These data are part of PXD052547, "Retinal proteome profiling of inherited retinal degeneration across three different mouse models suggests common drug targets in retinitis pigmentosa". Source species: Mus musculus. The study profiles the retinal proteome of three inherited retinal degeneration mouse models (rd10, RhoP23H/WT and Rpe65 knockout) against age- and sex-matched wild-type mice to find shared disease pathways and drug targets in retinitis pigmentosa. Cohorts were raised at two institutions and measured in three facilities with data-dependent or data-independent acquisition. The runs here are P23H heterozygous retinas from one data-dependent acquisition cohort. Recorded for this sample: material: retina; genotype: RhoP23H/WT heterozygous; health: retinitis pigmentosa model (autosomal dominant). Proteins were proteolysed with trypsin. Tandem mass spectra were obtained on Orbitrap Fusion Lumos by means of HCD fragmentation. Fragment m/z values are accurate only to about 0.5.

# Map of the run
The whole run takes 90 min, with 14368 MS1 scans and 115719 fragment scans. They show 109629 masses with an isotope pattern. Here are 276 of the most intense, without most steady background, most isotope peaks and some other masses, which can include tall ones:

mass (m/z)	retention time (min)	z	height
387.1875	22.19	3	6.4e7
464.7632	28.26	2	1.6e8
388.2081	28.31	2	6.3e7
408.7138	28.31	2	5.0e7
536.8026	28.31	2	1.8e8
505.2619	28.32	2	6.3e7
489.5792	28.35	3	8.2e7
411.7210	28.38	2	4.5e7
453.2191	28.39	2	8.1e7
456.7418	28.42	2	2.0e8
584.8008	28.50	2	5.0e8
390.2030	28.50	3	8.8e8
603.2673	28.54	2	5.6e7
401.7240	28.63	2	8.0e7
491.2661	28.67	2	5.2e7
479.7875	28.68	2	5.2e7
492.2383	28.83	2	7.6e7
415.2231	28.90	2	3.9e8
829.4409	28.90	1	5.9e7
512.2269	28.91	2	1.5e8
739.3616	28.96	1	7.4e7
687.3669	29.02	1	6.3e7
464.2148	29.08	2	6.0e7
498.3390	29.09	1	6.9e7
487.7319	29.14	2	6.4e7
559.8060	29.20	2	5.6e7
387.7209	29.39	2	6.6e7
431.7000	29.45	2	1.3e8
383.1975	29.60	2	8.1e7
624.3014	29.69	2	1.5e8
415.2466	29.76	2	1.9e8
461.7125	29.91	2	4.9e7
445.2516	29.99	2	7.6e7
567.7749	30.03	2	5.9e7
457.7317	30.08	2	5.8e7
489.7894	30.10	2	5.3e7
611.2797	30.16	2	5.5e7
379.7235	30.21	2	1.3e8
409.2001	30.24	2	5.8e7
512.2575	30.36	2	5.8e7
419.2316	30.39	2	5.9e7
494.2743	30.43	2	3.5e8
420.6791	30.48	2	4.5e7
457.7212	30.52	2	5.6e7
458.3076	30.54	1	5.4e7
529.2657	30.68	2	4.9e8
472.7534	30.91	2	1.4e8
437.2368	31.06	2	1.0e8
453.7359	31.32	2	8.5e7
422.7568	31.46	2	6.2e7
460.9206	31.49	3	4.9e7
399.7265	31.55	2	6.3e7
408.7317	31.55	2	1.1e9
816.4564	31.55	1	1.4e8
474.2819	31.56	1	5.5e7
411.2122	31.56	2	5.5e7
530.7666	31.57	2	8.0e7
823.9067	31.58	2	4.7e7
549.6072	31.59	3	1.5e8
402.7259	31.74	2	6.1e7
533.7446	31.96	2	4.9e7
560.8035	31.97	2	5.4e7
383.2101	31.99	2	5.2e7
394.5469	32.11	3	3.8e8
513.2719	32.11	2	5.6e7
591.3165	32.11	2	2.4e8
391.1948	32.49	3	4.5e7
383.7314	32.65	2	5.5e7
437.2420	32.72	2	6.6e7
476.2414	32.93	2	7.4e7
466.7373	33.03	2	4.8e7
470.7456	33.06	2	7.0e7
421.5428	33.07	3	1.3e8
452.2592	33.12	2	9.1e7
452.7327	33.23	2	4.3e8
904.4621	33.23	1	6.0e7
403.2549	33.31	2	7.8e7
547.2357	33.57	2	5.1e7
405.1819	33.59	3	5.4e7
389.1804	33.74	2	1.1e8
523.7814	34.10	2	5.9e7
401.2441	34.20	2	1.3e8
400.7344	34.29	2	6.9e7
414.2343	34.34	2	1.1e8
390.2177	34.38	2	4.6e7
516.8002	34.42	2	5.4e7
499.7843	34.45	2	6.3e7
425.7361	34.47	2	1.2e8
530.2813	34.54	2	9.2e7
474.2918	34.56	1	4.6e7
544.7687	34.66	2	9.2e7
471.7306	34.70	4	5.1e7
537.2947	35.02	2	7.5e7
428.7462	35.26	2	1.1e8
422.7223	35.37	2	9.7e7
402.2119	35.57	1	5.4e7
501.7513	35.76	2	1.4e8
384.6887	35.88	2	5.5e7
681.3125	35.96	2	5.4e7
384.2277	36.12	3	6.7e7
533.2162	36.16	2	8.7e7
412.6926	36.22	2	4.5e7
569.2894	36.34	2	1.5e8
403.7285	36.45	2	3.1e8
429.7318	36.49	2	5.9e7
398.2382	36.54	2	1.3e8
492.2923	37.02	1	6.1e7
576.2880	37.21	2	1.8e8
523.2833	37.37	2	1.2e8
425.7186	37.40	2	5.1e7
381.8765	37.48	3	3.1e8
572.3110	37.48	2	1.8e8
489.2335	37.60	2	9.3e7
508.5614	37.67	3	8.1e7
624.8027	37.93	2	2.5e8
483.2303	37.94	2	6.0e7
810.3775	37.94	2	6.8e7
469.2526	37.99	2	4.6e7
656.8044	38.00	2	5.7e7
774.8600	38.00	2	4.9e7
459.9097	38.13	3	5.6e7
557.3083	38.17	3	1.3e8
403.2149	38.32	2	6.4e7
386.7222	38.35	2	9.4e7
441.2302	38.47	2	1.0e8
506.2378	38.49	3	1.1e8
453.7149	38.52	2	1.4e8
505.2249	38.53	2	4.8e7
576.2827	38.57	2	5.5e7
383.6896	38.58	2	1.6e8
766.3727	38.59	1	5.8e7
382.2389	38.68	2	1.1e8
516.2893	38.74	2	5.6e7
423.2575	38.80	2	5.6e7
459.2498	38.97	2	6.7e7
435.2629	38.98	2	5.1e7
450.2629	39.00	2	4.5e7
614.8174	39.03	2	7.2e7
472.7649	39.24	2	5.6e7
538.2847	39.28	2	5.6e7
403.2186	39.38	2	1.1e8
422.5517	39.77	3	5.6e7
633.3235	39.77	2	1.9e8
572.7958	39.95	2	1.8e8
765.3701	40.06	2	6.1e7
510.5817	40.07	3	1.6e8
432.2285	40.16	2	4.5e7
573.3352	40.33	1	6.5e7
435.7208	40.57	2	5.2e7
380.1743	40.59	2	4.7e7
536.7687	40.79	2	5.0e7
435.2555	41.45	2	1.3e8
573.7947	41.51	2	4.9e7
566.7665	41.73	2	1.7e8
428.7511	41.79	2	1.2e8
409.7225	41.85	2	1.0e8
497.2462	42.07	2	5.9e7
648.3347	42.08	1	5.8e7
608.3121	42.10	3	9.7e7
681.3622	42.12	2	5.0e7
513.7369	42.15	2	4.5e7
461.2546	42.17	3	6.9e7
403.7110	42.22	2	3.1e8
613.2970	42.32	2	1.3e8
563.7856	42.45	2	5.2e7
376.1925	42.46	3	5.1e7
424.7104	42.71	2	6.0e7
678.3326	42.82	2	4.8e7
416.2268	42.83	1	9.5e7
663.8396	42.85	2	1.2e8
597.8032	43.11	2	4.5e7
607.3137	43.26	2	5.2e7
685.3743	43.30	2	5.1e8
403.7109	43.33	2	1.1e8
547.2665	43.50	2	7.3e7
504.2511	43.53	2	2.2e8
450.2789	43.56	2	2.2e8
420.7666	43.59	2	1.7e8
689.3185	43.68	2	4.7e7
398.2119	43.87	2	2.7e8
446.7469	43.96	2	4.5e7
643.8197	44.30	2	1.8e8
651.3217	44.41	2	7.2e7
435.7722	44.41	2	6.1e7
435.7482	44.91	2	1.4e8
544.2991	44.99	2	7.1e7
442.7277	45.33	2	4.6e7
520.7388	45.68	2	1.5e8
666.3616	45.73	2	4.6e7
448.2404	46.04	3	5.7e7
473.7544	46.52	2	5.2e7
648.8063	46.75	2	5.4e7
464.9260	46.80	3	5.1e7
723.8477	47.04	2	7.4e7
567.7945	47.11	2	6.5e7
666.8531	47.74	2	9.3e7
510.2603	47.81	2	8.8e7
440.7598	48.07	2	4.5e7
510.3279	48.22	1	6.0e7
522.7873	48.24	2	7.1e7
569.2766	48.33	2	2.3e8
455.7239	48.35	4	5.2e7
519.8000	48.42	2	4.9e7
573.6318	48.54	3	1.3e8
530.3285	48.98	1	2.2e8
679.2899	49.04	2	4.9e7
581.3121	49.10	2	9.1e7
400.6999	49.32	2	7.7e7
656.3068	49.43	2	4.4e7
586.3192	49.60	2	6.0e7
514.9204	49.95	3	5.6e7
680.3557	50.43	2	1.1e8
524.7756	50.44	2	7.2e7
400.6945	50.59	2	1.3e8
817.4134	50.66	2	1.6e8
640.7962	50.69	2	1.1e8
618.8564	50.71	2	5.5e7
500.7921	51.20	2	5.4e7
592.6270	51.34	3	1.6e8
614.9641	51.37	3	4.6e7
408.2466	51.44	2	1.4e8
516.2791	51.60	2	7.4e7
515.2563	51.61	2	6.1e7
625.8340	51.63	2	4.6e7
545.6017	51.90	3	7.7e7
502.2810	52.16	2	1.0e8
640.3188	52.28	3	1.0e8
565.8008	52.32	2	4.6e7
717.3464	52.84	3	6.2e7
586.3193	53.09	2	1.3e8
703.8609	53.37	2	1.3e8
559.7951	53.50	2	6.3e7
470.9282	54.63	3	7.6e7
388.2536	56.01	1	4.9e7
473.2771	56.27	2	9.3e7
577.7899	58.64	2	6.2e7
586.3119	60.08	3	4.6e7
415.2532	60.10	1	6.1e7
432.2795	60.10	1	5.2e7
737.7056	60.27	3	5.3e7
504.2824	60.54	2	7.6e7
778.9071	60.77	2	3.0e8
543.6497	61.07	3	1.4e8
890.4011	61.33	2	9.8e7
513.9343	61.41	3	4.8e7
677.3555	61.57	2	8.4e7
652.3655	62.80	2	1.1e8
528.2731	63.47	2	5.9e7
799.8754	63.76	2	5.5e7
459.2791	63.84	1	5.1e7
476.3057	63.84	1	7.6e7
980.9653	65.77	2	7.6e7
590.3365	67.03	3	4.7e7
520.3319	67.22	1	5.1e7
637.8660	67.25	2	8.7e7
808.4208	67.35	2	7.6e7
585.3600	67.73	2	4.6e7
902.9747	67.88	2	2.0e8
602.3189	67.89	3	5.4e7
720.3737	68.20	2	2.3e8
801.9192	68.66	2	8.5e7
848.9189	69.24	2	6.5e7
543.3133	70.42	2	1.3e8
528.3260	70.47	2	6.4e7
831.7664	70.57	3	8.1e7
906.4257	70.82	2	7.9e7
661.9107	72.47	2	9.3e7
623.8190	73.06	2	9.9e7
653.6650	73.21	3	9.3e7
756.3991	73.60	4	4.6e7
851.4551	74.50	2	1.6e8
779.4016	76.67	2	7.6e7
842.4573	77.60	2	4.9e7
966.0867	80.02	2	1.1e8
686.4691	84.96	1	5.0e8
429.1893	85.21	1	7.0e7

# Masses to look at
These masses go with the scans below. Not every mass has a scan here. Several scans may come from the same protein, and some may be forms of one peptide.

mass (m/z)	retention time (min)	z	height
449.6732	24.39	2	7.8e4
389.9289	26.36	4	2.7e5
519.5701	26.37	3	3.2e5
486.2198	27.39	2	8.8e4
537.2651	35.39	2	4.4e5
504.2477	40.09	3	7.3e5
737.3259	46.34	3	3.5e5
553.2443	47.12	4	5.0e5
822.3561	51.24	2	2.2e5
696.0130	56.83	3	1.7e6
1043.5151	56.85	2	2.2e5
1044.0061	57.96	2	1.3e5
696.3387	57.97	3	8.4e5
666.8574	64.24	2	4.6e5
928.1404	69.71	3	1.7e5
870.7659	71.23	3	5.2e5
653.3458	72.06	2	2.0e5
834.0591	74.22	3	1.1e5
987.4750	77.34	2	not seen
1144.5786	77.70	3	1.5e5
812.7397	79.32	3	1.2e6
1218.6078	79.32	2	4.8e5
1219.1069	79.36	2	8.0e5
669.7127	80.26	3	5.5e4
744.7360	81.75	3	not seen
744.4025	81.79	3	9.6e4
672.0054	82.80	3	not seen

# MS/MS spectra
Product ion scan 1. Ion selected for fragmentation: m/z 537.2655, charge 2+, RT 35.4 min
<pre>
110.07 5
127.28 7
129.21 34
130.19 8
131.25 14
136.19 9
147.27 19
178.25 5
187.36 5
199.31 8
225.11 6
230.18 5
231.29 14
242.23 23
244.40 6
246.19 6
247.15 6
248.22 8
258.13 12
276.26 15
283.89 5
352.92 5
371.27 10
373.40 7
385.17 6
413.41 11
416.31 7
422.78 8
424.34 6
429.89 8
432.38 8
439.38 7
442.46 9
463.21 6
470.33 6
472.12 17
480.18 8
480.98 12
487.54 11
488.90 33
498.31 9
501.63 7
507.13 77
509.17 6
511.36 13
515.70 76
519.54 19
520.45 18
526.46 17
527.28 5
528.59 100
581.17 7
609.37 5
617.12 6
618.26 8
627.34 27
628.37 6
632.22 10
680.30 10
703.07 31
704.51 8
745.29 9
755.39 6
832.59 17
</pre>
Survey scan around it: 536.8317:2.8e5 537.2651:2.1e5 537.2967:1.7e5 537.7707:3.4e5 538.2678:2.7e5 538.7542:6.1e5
Peaks accounted for: none made
Best candidate: unidentified

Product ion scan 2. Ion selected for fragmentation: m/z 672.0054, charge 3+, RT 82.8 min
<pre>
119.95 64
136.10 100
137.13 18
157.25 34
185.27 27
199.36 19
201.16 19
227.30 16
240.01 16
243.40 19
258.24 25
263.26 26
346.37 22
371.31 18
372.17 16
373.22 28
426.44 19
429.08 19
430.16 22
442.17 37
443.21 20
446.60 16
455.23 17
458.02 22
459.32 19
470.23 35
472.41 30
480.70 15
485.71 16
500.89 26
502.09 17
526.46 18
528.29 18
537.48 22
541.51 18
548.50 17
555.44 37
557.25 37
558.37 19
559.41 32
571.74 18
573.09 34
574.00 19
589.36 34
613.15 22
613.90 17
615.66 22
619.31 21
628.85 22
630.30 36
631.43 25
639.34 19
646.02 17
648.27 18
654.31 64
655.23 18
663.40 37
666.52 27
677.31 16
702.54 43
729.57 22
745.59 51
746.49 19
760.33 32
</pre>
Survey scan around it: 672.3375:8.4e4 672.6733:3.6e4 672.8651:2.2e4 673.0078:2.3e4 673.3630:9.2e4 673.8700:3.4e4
Peaks accounted for:
346.37 → y2+ +K[+43.0058]R
459.32 → y3+ +L
630.30 → y5+ +GN
745.59 → y6+ +D
528.29 → y8++ +YF
185.27 → b2+ +AL
442.17 → b4+ +EQ
589.36 → b5+ +F
702.54 → b6+ +L
555.44 → y4-H2O+
157.25 → a2+ or y1-H2O+
119.95 → imm. F
136.10 → imm. Y
746.49 → y6+ isotope
Best candidate: ALEQFLQEYFDGNLK[+43.0058]R
Conf.: high, 90%
From: Protein disulfide-isomerase A3 (Pdia3, P27773)

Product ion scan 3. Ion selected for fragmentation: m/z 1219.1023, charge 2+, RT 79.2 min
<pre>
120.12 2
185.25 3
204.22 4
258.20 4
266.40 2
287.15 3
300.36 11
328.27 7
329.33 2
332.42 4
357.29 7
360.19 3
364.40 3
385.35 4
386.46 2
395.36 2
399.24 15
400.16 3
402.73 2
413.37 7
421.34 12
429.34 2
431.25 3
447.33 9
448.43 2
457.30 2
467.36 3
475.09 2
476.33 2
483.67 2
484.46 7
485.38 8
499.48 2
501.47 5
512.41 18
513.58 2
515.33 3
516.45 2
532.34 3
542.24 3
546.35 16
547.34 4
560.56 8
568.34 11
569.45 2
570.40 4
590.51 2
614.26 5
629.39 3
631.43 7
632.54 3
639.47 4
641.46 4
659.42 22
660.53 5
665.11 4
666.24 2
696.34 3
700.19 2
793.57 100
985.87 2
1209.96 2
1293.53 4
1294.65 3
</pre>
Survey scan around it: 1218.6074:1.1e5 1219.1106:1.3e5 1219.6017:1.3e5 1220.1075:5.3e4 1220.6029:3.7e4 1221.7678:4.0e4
Peaks accounted for:
204.22 → y2+ +GK
364.40 → y3+ +C[+57.0215]
421.34 → y4+ +G
568.34 → y5+ +F
639.47 → y6+ +A
696.34 → y7+ +G
793.57 → y8+ +P
590.51 → y12++
328.27 → b3+ +VLD
399.24 → b4+ +A
512.41 → b5+ +L
659.42 → b6+ +F
641.46 → b6-H2O+
185.25 → a2+
300.36 → a3+
484.46 → a5+
631.43 → a6+
120.12 → imm. F
400.16 → b4+ isotope
513.58 → b5+ isotope
569.45 → y5+ isotope
660.53 → b6+ isotope
Best candidate: VLDALFPC[+57.0215]VQGGTTAIPGAFGC[+57.0215]GK with an M+1 precursor
Conf.: moderate, 80%
Also possible: VLDALFPC[+57.0215]VQ[+0.9840]GGTTAIPGAFGC[+57.0215]GK (very low, 5%)
A deamidated peptide is hard to tell from a heavier isotope of the unmodified one.
From: V-type proton ATPase catalytic subunit A (Atp6v1a, P50516)

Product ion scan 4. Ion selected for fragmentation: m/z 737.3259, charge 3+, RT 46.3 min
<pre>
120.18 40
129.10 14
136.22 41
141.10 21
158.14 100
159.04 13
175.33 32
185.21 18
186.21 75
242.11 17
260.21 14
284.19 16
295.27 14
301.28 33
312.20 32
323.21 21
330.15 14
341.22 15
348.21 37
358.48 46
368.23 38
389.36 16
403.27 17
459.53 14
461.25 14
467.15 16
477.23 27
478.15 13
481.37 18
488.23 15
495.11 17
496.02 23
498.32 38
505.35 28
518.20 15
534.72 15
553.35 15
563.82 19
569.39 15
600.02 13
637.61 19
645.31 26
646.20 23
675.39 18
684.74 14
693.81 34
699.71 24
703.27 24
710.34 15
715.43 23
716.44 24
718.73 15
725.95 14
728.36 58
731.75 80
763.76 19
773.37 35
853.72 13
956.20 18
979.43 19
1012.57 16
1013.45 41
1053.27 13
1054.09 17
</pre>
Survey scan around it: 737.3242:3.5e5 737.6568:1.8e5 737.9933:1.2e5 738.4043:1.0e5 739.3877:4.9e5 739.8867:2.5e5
Peaks accounted for:
175.33 → y1+ +R
312.20 → y2+ +H
498.32 → y4+ +GE
716.44 → y6+ +AF
773.37 → y7+ +G
853.72 → y14++
637.61 → y16+++ +GF
186.21 → b2+ +NA
301.28 → b3+ +N[+0.9840]
505.35 → b5+ +GF
461.25 → b8++ +PYR
295.27 → y2-NH3+
481.37 → y4-NH3+
284.19 → b3-NH3+
341.22 → b4-NH3+
488.23 → b5-NH3+
158.14 → a2+
645.31 → y5+ or y11++
731.75 → p-H2O+++
120.18 → imm. F
136.22 → imm. Y
Best candidate: NAN[+0.9840]GFPYREEEEGAFGEHR
Conf.: high, 95%
From: Microtubule-associated protein 2 (Map2, P20357)

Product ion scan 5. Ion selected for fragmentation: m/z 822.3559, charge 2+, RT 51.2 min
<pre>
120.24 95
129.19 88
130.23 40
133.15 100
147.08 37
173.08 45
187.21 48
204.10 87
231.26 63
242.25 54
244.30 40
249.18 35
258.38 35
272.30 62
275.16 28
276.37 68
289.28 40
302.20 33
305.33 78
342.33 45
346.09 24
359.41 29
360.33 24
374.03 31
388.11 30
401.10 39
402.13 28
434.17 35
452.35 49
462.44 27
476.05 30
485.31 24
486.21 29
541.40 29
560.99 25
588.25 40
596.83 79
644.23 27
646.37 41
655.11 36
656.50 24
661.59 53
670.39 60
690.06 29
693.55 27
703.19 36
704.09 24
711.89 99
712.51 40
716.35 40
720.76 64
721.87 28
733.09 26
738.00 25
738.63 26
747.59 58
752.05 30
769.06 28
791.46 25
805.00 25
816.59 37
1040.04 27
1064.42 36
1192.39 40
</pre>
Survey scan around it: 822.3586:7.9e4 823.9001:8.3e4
Peaks accounted for:
133.15 → y1+ +N
204.10 → y2+ +A
305.33 → y3+ +T
452.35 → y4+ +F
693.55 → y6+ +LQ
187.21 → b2+ +EG
791.46 → b7+
1064.42 → b9+ +C[+57.0215]L
1192.39 → b10+ +Q
644.23 → b6-H2O+
120.24 → imm. F
Best candidate: EGMTKDEC[+57.0215]LQFTAN
Conf.: very high, 99%
From: Proteasome subunit beta type-6 (Psmb6, Q60692)

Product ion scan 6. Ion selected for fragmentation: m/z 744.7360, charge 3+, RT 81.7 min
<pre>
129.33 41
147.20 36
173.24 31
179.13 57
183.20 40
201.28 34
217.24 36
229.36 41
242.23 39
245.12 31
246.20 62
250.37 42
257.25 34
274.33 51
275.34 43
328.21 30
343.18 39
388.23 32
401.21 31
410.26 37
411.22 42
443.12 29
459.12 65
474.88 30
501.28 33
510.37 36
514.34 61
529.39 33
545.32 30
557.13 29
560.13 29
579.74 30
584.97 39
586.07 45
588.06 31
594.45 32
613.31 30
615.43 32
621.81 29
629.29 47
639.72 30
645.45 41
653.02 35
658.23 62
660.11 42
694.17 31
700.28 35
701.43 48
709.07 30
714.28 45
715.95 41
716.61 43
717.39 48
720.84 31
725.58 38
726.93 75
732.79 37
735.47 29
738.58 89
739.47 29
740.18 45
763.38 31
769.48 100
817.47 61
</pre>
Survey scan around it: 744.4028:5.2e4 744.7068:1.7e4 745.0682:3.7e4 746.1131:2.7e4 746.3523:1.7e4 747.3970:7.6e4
Peaks accounted for:
147.20 → y1+ +K
388.23 → y3+ +LQ
501.28 → y4+ +I
629.29 → y5+ +Q
716.61 → y6+ +S
817.47 → y7+ +T
579.74 → y10++ +LQV
274.33 → b2+ +C[+57.0215]L
545.32 → b5+ +SAL
594.45 → b11++
246.20 → a2+
738.58 → p-H2O+++
Best candidate: C[+57.0215]LSALEELGTLQVTSQILQK with an M+1 precursor
Conf.: high, 85%
Also possible: other (very low, 15%)
From: Hepatoma-derived growth factor-related protein 2 (Hdgfl2, Q3UMU9)

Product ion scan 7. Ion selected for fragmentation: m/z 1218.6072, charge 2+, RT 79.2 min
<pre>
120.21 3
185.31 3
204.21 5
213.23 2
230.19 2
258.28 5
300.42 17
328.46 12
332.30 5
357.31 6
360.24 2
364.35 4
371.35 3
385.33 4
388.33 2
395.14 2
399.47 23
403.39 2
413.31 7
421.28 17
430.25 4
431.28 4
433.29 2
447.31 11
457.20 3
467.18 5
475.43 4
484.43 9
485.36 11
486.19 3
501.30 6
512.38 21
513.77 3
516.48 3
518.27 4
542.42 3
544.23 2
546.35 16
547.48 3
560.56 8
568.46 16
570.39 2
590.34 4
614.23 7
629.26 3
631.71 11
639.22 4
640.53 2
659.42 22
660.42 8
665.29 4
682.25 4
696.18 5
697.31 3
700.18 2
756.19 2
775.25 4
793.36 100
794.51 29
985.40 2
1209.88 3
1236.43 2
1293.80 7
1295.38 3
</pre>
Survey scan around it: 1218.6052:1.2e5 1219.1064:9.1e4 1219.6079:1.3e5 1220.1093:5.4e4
Peaks accounted for:
204.21 → y2+ +GK
364.35 → y3+ +C[+57.0215]
421.28 → y4+ +G
568.46 → y5+ +F
639.22 → y6+ +A
793.36 → y8+ +PG
590.34 → y12++
1293.80 → y14+ +GG
213.23 → b2+ +VL
328.46 → b3+ +D
399.47 → b4+ +A
512.38 → b5+ +L
659.42 → b6+ +F
403.39 → y4-H2O+
185.31 → a2+
300.42 → a3+
371.35 → a4+
484.43 → a5+
631.71 → a6+
120.21 → imm. F
660.42 → b6+ isotope
794.51 → y8+ isotope
Best candidate: VLDALFPC[+57.0215]VQGGTTAIPGAFGC[+57.0215]GK
Conf.: very high, 99%
From: V-type proton ATPase catalytic subunit A (Atp6v1a, P50516)

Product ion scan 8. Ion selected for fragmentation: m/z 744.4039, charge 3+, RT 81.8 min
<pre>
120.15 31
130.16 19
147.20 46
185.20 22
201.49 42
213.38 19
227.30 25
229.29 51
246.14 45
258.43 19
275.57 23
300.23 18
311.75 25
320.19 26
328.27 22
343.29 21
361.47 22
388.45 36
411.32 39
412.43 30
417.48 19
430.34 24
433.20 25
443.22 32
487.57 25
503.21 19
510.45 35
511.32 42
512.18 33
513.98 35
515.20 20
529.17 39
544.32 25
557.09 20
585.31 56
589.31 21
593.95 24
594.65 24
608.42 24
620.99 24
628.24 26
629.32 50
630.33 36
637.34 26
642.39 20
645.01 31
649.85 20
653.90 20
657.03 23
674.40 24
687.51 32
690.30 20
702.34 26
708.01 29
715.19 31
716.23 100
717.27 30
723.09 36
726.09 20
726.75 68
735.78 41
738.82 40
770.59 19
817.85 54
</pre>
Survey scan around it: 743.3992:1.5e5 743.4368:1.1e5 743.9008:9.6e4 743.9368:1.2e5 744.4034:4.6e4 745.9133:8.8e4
Peaks accounted for:
147.20 → y1+ +K
388.45 → y3+ +LQ
629.32 → y5+ +QI
715.19 → y13++
674.40 → b6+
594.65 → b11++
708.01 → b13++ +QV
130.16 → y1-NH3+
343.29 → b3-H2O+
246.14 → a2+
738.82 → p-H2O+++
Best candidate: C[+57.0215]LSALEELGTLQVTSQILQK
Conf.: very high, 99%
From: Hepatoma-derived growth factor-related protein 2 (Hdgfl2, Q3UMU9)

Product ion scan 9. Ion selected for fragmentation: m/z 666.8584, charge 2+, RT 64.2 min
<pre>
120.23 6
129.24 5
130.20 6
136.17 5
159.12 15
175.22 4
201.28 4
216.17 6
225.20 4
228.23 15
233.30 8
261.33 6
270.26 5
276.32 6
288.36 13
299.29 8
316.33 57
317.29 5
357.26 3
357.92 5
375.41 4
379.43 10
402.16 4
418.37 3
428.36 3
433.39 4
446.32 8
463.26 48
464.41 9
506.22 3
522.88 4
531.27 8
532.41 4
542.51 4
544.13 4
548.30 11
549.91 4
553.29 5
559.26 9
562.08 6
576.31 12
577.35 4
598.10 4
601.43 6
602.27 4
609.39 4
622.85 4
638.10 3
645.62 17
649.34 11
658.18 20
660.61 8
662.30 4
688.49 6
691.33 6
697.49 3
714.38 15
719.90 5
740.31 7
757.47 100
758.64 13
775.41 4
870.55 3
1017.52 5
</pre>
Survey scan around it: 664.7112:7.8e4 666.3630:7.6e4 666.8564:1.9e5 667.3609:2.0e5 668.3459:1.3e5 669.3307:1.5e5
Peaks accounted for:
175.22 → y1+ +R
288.36 → y2+ +L
660.61 → y5+ +SK[+43.0058]N
757.47 → y6+ +P
379.43 → y6++
870.55 → y7+ +I
316.33 → b2+ +WE
463.26 → b3+ +F
576.31 → b4+ +I
270.26 → y2-H2O+
548.30 → a4+
658.18 → p-H2O++
120.23 → imm. F
464.41 → b3+ isotope
577.35 → b4+ isotope
758.64 → y6+ isotope
Best candidate: WEFIPSK[+43.0058]NLR
Conf.: high, 85%
Also possible: other (very low, 15%)
From: V-type proton ATPase catalytic subunit A (Atp6v1a, P50516)

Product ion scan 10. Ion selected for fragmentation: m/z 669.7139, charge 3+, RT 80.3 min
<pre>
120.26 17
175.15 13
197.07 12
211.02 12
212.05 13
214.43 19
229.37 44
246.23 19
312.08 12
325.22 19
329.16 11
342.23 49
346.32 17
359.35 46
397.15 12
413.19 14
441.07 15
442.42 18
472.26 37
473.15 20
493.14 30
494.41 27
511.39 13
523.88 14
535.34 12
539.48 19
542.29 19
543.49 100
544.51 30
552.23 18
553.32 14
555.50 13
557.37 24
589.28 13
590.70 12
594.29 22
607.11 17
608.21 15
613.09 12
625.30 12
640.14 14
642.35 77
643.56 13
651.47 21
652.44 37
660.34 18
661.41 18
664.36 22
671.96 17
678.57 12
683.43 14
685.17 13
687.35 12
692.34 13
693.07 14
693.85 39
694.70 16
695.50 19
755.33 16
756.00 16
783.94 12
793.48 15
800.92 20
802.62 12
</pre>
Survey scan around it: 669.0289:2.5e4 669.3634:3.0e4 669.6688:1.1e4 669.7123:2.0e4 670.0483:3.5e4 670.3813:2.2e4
Peaks accounted for: none made
Best candidate: unassigned

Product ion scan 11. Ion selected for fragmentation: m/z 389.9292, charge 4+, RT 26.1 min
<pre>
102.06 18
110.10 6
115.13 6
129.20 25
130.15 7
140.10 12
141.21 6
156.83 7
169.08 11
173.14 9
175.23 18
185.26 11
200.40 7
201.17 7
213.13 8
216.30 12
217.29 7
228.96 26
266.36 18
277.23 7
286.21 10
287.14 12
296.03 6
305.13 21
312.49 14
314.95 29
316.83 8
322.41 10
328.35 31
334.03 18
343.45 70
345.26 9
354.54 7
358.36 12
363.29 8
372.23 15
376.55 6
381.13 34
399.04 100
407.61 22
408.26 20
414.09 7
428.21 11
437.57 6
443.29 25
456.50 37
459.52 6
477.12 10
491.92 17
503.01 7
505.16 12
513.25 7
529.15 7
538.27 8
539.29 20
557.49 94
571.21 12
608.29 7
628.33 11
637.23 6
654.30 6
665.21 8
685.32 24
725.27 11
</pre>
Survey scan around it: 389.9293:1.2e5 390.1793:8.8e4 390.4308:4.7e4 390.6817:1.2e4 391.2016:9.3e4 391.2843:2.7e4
Peaks accounted for:
175.23 → y1+ +R
156.83 → y2++ +H
200.40 → y3++ +S
456.50 → y4+ +G
571.21 → y5+ +D
286.21 → y5++
628.33 → y6+ +G
314.95 → y6++
685.32 → y7+ +G
343.45 → y7++
491.92 → y10++ +PAE
328.35 → y10+++
372.23 → b7++
213.13 → b2-H2O+
557.49 → b5-H2O+
102.06 → a1+
399.04 → y3+ or y8-H2O++
443.29 → y9++ or y13+++
110.10 → imm. H
Best candidate: ETSKEPAEGGDGSHR
Conf.: very high, 99%
From: Synaptic vesicle membrane protein VAT-1 homolog-like (Vat1l, Q80TB8)

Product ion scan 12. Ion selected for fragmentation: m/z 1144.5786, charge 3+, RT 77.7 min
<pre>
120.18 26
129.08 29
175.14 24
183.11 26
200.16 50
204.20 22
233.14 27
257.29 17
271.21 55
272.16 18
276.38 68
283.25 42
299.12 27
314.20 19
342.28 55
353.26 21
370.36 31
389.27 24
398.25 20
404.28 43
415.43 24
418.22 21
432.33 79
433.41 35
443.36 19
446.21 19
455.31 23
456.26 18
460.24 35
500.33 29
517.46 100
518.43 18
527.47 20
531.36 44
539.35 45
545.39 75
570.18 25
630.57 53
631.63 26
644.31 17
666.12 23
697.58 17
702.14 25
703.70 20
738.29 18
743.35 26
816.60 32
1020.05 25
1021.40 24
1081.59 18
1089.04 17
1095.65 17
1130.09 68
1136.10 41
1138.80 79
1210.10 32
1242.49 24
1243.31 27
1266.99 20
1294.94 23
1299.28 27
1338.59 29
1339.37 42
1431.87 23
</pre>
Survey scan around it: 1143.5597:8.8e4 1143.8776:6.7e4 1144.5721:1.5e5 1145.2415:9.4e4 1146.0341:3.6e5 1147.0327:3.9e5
Peaks accounted for:
175.14 → y1+ +R
276.38 → y2+ +T
389.27 → y3+ +L
460.24 → y4+ +A
531.36 → y5+ +A
630.57 → y6+ +V
1081.59 → y21++
1210.10 → y23++ +EQ
1266.99 → y24++ +L
1338.59 → y26++ +SG
1431.87 → y28++ +SV
200.16 → b2+ +AQ
271.21 → b3+ +A
342.28 → b4+ +A
455.31 → b5+ +L
1021.40 → b20++
443.36 → y4-NH3+
183.11 → b2-NH3+
314.20 → a4+
1138.80 → p-H2O+++
631.63 → y6+ isotope
Best candidate: AQAALDSVSGLEQGHTQ[+0.9840]YLASSEDASALVAALTR
Conf.: low, 50%
Also possible: AQAALDSVSGLEQGHTQYLASSEDASALVAALTR with an M+1 precursor (very low, 20%); AQAALDSVSGLEQ[+0.9840]GHTQYLASSEDASALVAALTR (very low, 10%); other (very low, 20%)
From: Huntingtin-interacting protein 1-related protein (Hip1r, Q9JKY5), if the peptide is right

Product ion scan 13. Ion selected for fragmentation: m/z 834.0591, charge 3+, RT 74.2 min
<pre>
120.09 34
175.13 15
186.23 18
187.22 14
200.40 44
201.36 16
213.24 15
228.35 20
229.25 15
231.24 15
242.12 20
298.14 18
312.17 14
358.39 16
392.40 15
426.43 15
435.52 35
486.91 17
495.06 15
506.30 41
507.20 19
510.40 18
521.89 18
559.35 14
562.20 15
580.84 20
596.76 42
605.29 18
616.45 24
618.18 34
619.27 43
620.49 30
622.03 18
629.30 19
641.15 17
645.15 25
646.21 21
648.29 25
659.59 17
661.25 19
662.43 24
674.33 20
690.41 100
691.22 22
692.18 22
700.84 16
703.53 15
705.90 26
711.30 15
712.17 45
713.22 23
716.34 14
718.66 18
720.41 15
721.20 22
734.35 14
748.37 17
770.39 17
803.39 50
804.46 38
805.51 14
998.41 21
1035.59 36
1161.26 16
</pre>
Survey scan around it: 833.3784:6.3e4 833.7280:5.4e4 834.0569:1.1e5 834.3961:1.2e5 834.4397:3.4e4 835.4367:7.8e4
Peaks accounted for:
175.13 → y1+ +R
435.52 → y3+ +ME
506.30 → y4+ +A
619.27 → y5+ +L
690.41 → y6+ +A
803.39 → y7+ +L
495.06 → y9++ +NA
580.84 → y11++ +TA
718.66 → y13++ +QF
662.43 → b6+
596.76 → b10++
721.20 → b12++ +FT
120.09 → imm. F
691.22 → y6+ isotope
Best candidate: EGMTKDEC[+57.0215]LQFTANALALAMER with an M+1 precursor
Conf.: moderate, 75%
Also possible: EGMTKDEC[+57.0215]LQFTAN[+0.9840]ALALAMER (very low, 10%); EGMTKDEC[+57.0215]LQ[+0.9840]FTANALALAMER (very low, 5%); other (very low, 10%)
From: Proteasome subunit beta type-6 (Psmb6, Q60692)

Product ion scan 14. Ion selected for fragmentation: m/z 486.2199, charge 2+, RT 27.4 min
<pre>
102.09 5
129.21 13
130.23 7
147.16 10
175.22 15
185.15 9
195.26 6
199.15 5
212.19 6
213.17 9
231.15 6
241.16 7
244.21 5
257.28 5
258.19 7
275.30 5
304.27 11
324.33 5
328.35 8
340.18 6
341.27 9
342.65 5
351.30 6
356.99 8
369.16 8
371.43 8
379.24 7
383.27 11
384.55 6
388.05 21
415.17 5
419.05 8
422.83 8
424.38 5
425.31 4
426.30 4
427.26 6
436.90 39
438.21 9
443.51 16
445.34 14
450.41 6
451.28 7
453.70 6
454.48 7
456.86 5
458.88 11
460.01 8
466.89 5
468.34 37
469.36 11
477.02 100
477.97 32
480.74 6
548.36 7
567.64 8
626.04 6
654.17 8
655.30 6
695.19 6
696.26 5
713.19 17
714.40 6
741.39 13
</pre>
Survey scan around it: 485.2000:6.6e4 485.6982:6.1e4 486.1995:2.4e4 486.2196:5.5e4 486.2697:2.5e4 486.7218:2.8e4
Peaks accounted for:
147.16 → y1+ +K
438.21 → y3+ +YQ
654.17 → y5+ +SE
741.39 → y6+ +S
371.43 → y6++
231.15 → b2+ +ET
258.19 → y2-NH3+
213.17 → b2-H2O+
102.09 → a1+
477.02 → p-H2O++
Best candidate: ETSSEYQK
Conf.: very high, 99%
From: Histamine N-methyltransferase (Hnmt, Q91VF2)

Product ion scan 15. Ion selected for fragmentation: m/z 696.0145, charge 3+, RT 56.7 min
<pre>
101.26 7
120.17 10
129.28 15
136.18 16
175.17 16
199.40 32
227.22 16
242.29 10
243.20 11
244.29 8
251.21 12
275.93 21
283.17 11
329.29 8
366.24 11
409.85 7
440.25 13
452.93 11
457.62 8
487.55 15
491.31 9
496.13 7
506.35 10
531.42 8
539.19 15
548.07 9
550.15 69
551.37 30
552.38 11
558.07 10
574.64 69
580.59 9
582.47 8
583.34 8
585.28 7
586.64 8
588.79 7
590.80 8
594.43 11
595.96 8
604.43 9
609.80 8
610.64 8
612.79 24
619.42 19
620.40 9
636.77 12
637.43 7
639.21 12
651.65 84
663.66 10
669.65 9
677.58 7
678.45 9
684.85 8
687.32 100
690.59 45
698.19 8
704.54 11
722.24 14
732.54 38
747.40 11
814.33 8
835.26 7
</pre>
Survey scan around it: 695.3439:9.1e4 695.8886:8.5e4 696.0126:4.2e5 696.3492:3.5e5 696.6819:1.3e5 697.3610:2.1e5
Peaks accounted for:
175.17 → y1+ +R
550.15 → y4+ +PYD
275.93 → y4++
651.65 → y5+ +T
814.33 → y6+ +Y
227.22 → b2+ +LI
585.28 → b5+ +KDD
732.54 → b6+ +F
487.55 → b8++ +LQ
636.77 → b11++ +QNG
199.40 → a2+
120.17 → imm. F
136.18 → imm. Y
Best candidate: LIKDDFLQQNGYTPYDR
Conf.: very high, 99%
From: V-type proton ATPase catalytic subunit A (Atp6v1a, P50516)

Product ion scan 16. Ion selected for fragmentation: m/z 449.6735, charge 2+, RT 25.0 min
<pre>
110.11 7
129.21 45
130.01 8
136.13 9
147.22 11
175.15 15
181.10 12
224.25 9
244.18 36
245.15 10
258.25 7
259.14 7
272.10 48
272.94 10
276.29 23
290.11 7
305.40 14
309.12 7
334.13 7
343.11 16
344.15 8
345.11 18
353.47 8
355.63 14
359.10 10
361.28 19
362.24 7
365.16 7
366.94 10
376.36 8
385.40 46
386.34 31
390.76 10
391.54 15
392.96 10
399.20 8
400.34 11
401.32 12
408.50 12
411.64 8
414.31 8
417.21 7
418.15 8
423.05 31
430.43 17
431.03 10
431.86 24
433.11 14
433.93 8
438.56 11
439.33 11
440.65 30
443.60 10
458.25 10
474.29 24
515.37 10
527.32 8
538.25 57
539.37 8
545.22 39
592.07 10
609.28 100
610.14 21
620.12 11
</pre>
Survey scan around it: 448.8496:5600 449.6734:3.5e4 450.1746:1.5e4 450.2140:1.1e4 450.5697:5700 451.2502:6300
Peaks accounted for:
175.15 → y1+ +R
276.29 → y2+ +T
423.05 → y3+ +M[+15.9949]
538.25 → y4+ +D
609.28 → y5+ +A
305.40 → y5++
385.40 → y6++ +C[+57.0215]
290.11 → b2+ +EC[+57.0215]
361.28 → b3+ +A
258.25 → y2-H2O+
259.14 → y2-NH3+
272.10 → b2-H2O+
343.11 → b3-H2O+
458.25 → b4-H2O+
440.65 → p-H2O++
362.24 → b3+ isotope
539.37 → y4+ isotope
610.14 → y5+ isotope
Best candidate: EC[+57.0215]ADM[+15.9949]TR
Conf.: very high, 99%
From: Transcription elongation factor A protein-like 5 (Tceal5, Q8CCT4) (or a close relative)

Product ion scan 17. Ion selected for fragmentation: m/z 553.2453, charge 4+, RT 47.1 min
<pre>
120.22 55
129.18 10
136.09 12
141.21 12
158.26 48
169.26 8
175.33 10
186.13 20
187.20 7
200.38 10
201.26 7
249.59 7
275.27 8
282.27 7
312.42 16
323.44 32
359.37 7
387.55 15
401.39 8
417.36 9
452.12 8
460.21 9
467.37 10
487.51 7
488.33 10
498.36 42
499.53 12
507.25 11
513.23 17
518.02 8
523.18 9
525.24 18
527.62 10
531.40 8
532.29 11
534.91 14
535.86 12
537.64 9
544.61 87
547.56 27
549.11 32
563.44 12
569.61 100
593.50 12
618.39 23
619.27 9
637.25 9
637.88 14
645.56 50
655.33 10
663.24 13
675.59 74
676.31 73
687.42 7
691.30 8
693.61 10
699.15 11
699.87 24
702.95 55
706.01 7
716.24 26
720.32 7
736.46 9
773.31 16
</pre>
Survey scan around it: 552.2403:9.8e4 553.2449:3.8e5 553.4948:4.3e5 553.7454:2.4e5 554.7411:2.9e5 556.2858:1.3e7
The same neutral mass as scan 4, at another charge. Recurring here: that scan's b2+, y1+, y2+, y4+, y6+ and y7+.
Peaks accounted for:
175.33 → y1+ +R
312.42 → y2+ +H
498.36 → y4+ +GE
249.59 → y4++
323.44 → y5++ +F
716.24 → y6+ +A
773.31 → y7+ +G
569.61 → y14+++
186.13 → b2+ +NA
169.26 → b2-NH3+
488.33 → b5-NH3+
158.26 → a2+
645.56 → y11++ or y5+
549.11 → p-H2O++++
120.22 → imm. F
136.09 → imm. Y
499.53 → y4+ isotope
Best candidate: NAN[+0.9840]GFPYREEEEGAFGEHR
Conf.: moderate, 70%
Also possible: NANGFPYREEEEGAFGEHR with an M+1 precursor (very low, 10%); other (very low, 20%)
From: Microtubule-associated protein 2 (Map2, P20357)

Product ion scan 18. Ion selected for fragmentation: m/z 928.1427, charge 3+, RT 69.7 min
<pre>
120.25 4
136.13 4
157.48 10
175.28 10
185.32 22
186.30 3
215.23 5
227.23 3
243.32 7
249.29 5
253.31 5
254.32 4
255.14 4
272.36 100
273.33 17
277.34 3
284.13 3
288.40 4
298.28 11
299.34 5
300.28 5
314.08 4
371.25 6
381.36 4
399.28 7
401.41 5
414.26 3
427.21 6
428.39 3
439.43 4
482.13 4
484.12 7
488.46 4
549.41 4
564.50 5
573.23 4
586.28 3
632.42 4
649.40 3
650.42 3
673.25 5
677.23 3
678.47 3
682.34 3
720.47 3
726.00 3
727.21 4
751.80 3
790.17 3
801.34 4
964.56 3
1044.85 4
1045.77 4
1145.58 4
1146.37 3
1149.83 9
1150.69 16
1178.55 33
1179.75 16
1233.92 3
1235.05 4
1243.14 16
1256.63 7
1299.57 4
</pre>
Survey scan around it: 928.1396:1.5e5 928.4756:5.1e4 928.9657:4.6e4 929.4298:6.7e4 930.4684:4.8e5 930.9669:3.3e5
Peaks accounted for:
175.28 → y1+ +R
272.36 → y2+ +P
720.47 → y6+
1145.58 → y11+
1044.85 → y20++
1149.83 → y22++ +PL
1178.55 → y23++ +G
185.32 → b2+ +LA
298.28 → b3+ +L
427.21 → b4+ +E
157.48 → a2+ or y1-H2O+
120.25 → imm. F
Best candidate: LALEGPLSTELRPGSDPGISAGEFDPR with an M+1 precursor
Conf.: high, 90%
From: Transient receptor potential cation channel subfamily M member 1 (Trpm1, Q2TV84)

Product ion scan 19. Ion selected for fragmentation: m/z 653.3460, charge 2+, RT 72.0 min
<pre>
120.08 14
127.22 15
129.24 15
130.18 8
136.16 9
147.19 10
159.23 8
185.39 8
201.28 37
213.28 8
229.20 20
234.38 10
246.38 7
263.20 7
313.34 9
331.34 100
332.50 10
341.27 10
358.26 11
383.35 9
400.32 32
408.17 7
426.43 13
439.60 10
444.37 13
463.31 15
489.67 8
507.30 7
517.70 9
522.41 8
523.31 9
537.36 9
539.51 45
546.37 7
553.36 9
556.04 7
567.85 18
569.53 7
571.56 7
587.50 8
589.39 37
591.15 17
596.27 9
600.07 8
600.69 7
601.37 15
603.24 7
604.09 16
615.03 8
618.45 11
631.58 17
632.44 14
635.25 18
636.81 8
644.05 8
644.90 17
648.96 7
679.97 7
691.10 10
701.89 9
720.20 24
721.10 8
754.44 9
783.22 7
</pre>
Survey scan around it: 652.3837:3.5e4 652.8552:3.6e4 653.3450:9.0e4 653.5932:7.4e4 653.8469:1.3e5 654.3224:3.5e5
Peaks accounted for:
147.19 → y1+ +K
234.38 → y2+ +S
331.34 → y3+ +P
444.37 → y4+ +I
539.51 → y8++
229.20 → b2+ +DI
400.32 → b3+ +K[+43.0058]
129.24 → y1-H2O+
313.34 → y3-H2O+
426.43 → y4-H2O+
383.35 → b3-NH3+
569.53 → b4-NH3+
201.28 → a2+
120.08 → imm. F
159.23 → imm. W
Best candidate: DIK[+43.0058]WEFIPSK
Conf.: high, 90%
From: V-type proton ATPase catalytic subunit A (Atp6v1a, P50516)

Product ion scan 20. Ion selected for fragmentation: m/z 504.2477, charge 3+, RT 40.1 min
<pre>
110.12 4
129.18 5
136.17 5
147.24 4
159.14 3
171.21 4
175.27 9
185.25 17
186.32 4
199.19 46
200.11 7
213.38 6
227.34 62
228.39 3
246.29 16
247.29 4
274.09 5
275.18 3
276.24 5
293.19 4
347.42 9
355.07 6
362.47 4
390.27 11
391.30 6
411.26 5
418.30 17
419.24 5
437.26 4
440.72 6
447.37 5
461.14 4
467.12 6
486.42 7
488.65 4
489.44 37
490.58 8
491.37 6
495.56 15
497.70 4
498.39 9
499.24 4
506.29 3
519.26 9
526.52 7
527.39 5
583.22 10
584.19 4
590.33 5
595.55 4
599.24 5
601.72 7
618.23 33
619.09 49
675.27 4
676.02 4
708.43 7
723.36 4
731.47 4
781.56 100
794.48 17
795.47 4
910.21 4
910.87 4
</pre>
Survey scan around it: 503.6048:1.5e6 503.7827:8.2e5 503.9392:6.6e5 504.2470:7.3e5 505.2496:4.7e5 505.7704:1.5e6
Peaks accounted for:
175.27 → y1+ +R
618.23 → y5+
675.27 → y6+ +G
390.27 → b9++
519.26 → y10-H2O++
583.22 → y12-H2O++
498.39 → p-H2O+++
Best candidate: GAQAAGPEPGGASERR
Conf.: low, 50%
Also possible: other (low, 50%)
From: Antizyme inhibitor 2 (Azin2, Q6P078), if the peptide is right

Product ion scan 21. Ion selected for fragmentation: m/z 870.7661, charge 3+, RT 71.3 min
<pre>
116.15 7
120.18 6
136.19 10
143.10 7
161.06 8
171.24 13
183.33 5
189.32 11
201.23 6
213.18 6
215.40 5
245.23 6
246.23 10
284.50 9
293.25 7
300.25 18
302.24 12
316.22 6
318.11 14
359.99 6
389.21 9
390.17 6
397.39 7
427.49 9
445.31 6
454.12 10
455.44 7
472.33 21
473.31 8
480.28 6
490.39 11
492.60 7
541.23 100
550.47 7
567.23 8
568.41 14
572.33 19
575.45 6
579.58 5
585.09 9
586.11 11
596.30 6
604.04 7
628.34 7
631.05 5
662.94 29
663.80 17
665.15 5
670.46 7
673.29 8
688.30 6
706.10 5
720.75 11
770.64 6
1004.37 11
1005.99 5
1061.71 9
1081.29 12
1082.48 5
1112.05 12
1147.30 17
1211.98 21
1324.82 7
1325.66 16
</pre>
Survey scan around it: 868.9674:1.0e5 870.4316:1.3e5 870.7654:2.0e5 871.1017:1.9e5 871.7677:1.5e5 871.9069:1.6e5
Peaks accounted for:
246.23 → y2+ +VK
472.33 → y4+ +PE
628.34 → y5+ +R
492.60 → y8++ +PEE
541.23 → y9++ +P
1324.82 → y11+ +PF
662.94 → y11++
720.75 → y12++ +D
1004.37 → y17++
189.32 → b2+ +ST
318.11 → b3+ +E
389.21 → b4+ +A
490.39 → b5+ +T
302.24 → b6++ +L
586.11 → b11++
171.24 → b2-H2O+
300.25 → b3-H2O+
161.06 → a2+
120.18 → imm. F
136.19 → imm. Y
473.31 → y4+ isotope
Best candidate: STEATLSFGYLDPFPPEERPEVK with an M+1 precursor
Conf.: very low, 35%
Also possible: other (moderate, 65%)
From: Contactin-1 (Cntn1, P12960), if the peptide is right

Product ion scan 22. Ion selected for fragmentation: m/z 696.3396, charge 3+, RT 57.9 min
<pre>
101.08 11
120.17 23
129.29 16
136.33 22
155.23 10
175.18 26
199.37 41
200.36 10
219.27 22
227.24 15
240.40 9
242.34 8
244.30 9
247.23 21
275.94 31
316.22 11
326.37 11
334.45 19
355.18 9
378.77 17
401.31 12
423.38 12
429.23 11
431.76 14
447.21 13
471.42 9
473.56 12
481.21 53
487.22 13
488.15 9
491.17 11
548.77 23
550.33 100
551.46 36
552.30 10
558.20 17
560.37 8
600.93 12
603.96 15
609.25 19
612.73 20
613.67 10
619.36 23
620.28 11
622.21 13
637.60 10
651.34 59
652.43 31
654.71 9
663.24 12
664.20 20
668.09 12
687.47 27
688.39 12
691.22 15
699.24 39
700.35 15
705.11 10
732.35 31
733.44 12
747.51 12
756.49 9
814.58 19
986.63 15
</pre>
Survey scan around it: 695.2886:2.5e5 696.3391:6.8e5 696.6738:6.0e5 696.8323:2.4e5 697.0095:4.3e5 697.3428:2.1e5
Relative to scan 15, this peptide measures about 0.98 Da heavier. The peaks in common include that scan's b2+, b6+, y1+, y4+, y4++ and y5+.
Peaks accounted for:
175.18 → y1+ +R
550.33 → y4+ +PYD
275.94 → y4++
651.34 → y5+ +T
326.37 → y5++
227.24 → b2+ +LI
732.35 → b6+
423.38 → b7++ +L
637.60 → b11++
199.37 → a2+
120.17 → imm. F
652.43 → y5+ isotope
733.44 → b6+ isotope
Best candidate: LIKDDFLQQN[+0.9840]GYTPYDR
Conf.: high, 85%
Also possible: other (very low, 15%)
From: V-type proton ATPase catalytic subunit A (Atp6v1a, P50516)

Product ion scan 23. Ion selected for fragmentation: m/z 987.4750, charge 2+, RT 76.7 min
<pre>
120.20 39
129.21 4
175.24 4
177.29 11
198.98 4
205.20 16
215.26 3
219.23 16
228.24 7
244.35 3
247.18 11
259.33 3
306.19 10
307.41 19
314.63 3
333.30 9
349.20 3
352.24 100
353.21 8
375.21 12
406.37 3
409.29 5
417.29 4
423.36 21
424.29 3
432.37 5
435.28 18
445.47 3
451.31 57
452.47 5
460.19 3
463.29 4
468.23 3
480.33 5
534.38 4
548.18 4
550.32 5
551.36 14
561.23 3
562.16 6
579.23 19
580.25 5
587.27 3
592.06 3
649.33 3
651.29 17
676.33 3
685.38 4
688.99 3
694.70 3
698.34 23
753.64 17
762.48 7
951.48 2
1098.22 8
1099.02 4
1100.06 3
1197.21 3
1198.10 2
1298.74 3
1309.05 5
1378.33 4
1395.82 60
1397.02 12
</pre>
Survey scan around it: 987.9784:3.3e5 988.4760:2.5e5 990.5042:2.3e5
Peaks accounted for:
175.24 → y1+ +R
306.19 → y2+ +M
435.28 → y3+ +E
550.32 → y4+ +D
651.29 → y5+ +T
951.48 → y8+ +SNV
1298.74 → y11+ +TVF
1395.82 → y12+ +P
698.34 → y12++
762.48 → y13++ +Q
205.20 → b2+ +GF
352.24 → b3+ +F
451.31 → b4+ +V
579.23 → b5+ +Q
676.33 → b6+ +P
417.29 → y3-H2O+
753.64 → y13-H2O++
561.23 → b5-H2O+
177.29 → a2+
423.36 → a4+
551.36 → a5+
120.20 → imm. F
353.21 → b3+ isotope
452.47 → b4+ isotope
580.25 → b5+ isotope
1397.02 → y12+ isotope
Best candidate: GFFVQPTVFSNVTDEMR
Conf.: very high, 99%
From: Aldehyde dehydrogenase 1A1 (Aldh1a1, P24549) (or a close relative)

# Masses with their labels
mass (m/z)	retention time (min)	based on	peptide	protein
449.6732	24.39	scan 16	EC[+57.0215]ADM[+15.9949]TR	Tceal5 (or a close relative)
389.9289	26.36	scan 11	ETSKEPAEGGDGSHR	Vat1l
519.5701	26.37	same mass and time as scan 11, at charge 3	ETSKEPAEGGDGSHR	Vat1l
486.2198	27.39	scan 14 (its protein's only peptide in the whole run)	ETSSEYQK	Hnmt (rests on one peptide)
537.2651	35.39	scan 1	unknown	-
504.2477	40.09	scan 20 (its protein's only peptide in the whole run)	GAQAAGPEPGGASERR (uncertain)	Azin2, if the peptide is right (rests on one peptide)
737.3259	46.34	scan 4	NAN[+0.9840]GFPYREEEEGAFGEHR	Map2
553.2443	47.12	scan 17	NAN[+0.9840]GFPYREEEEGAFGEHR (modification uncertain)	Map2
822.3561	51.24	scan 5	EGMTKDEC[+57.0215]LQFTAN	Psmb6
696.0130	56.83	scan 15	LIKDDFLQQNGYTPYDR	Atp6v1a
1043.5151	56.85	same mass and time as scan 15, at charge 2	LIKDDFLQQNGYTPYDR	Atp6v1a
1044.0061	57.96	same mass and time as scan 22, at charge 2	LIKDDFLQQN[+0.9840]GYTPYDR	Atp6v1a
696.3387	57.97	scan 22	LIKDDFLQQN[+0.9840]GYTPYDR	Atp6v1a
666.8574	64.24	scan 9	WEFIPSK[+43.0058]NLR	Atp6v1a
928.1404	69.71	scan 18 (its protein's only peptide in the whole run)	LALEGPLSTELRPGSDPGISAGEFDPR with an M+1 precursor	Trpm1 (rests on one peptide)
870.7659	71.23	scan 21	STEATLSFGYLDPFPPEERPEVK with an M+1 precursor (only a guess)	Cntn1, if the peptide is right
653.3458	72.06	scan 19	DIK[+43.0058]WEFIPSK	Atp6v1a
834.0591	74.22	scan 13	EGMTKDEC[+57.0215]LQFTANALALAMER with an M+1 precursor (modification uncertain)	Psmb6
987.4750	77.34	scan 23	GFFVQPTVFSNVTDEMR	Aldh1a1 (or a close relative)
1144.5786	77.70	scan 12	AQAALDSVSGLEQGHTQ[+0.9840]YLASSEDASALVAALTR (only a guess)	Hip1r, if the peptide is right
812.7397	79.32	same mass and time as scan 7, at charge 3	VLDALFPC[+57.0215]VQGGTTAIPGAFGC[+57.0215]GK	Atp6v1a
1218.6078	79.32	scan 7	VLDALFPC[+57.0215]VQGGTTAIPGAFGC[+57.0215]GK	Atp6v1a
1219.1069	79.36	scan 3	VLDALFPC[+57.0215]VQGGTTAIPGAFGC[+57.0215]GK with an M+1 precursor (uncertain)	Atp6v1a
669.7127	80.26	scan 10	unknown	-
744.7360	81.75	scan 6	C[+57.0215]LSALEELGTLQVTSQILQK with an M+1 precursor	Hdgfl2
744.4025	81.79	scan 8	C[+57.0215]LSALEELGTLQVTSQILQK	Hdgfl2
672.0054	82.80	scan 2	ALEQFLQEYFDGNLK[+43.0058]R	Pdia3

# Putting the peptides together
- Scans 3, 7, 9, 15, 19 and 22: 4 peptides of V-type proton ATPase catalytic subunit A (Atp6v1a, P50516). These scans cover residues 130-142, 233-256 and 514-530 of its 617 residues.
- Scans 5 and 13: 2 peptides of Proteasome subunit beta type-6 (Psmb6, Q60692). These scans cover residues 178-199 of its 238 residues.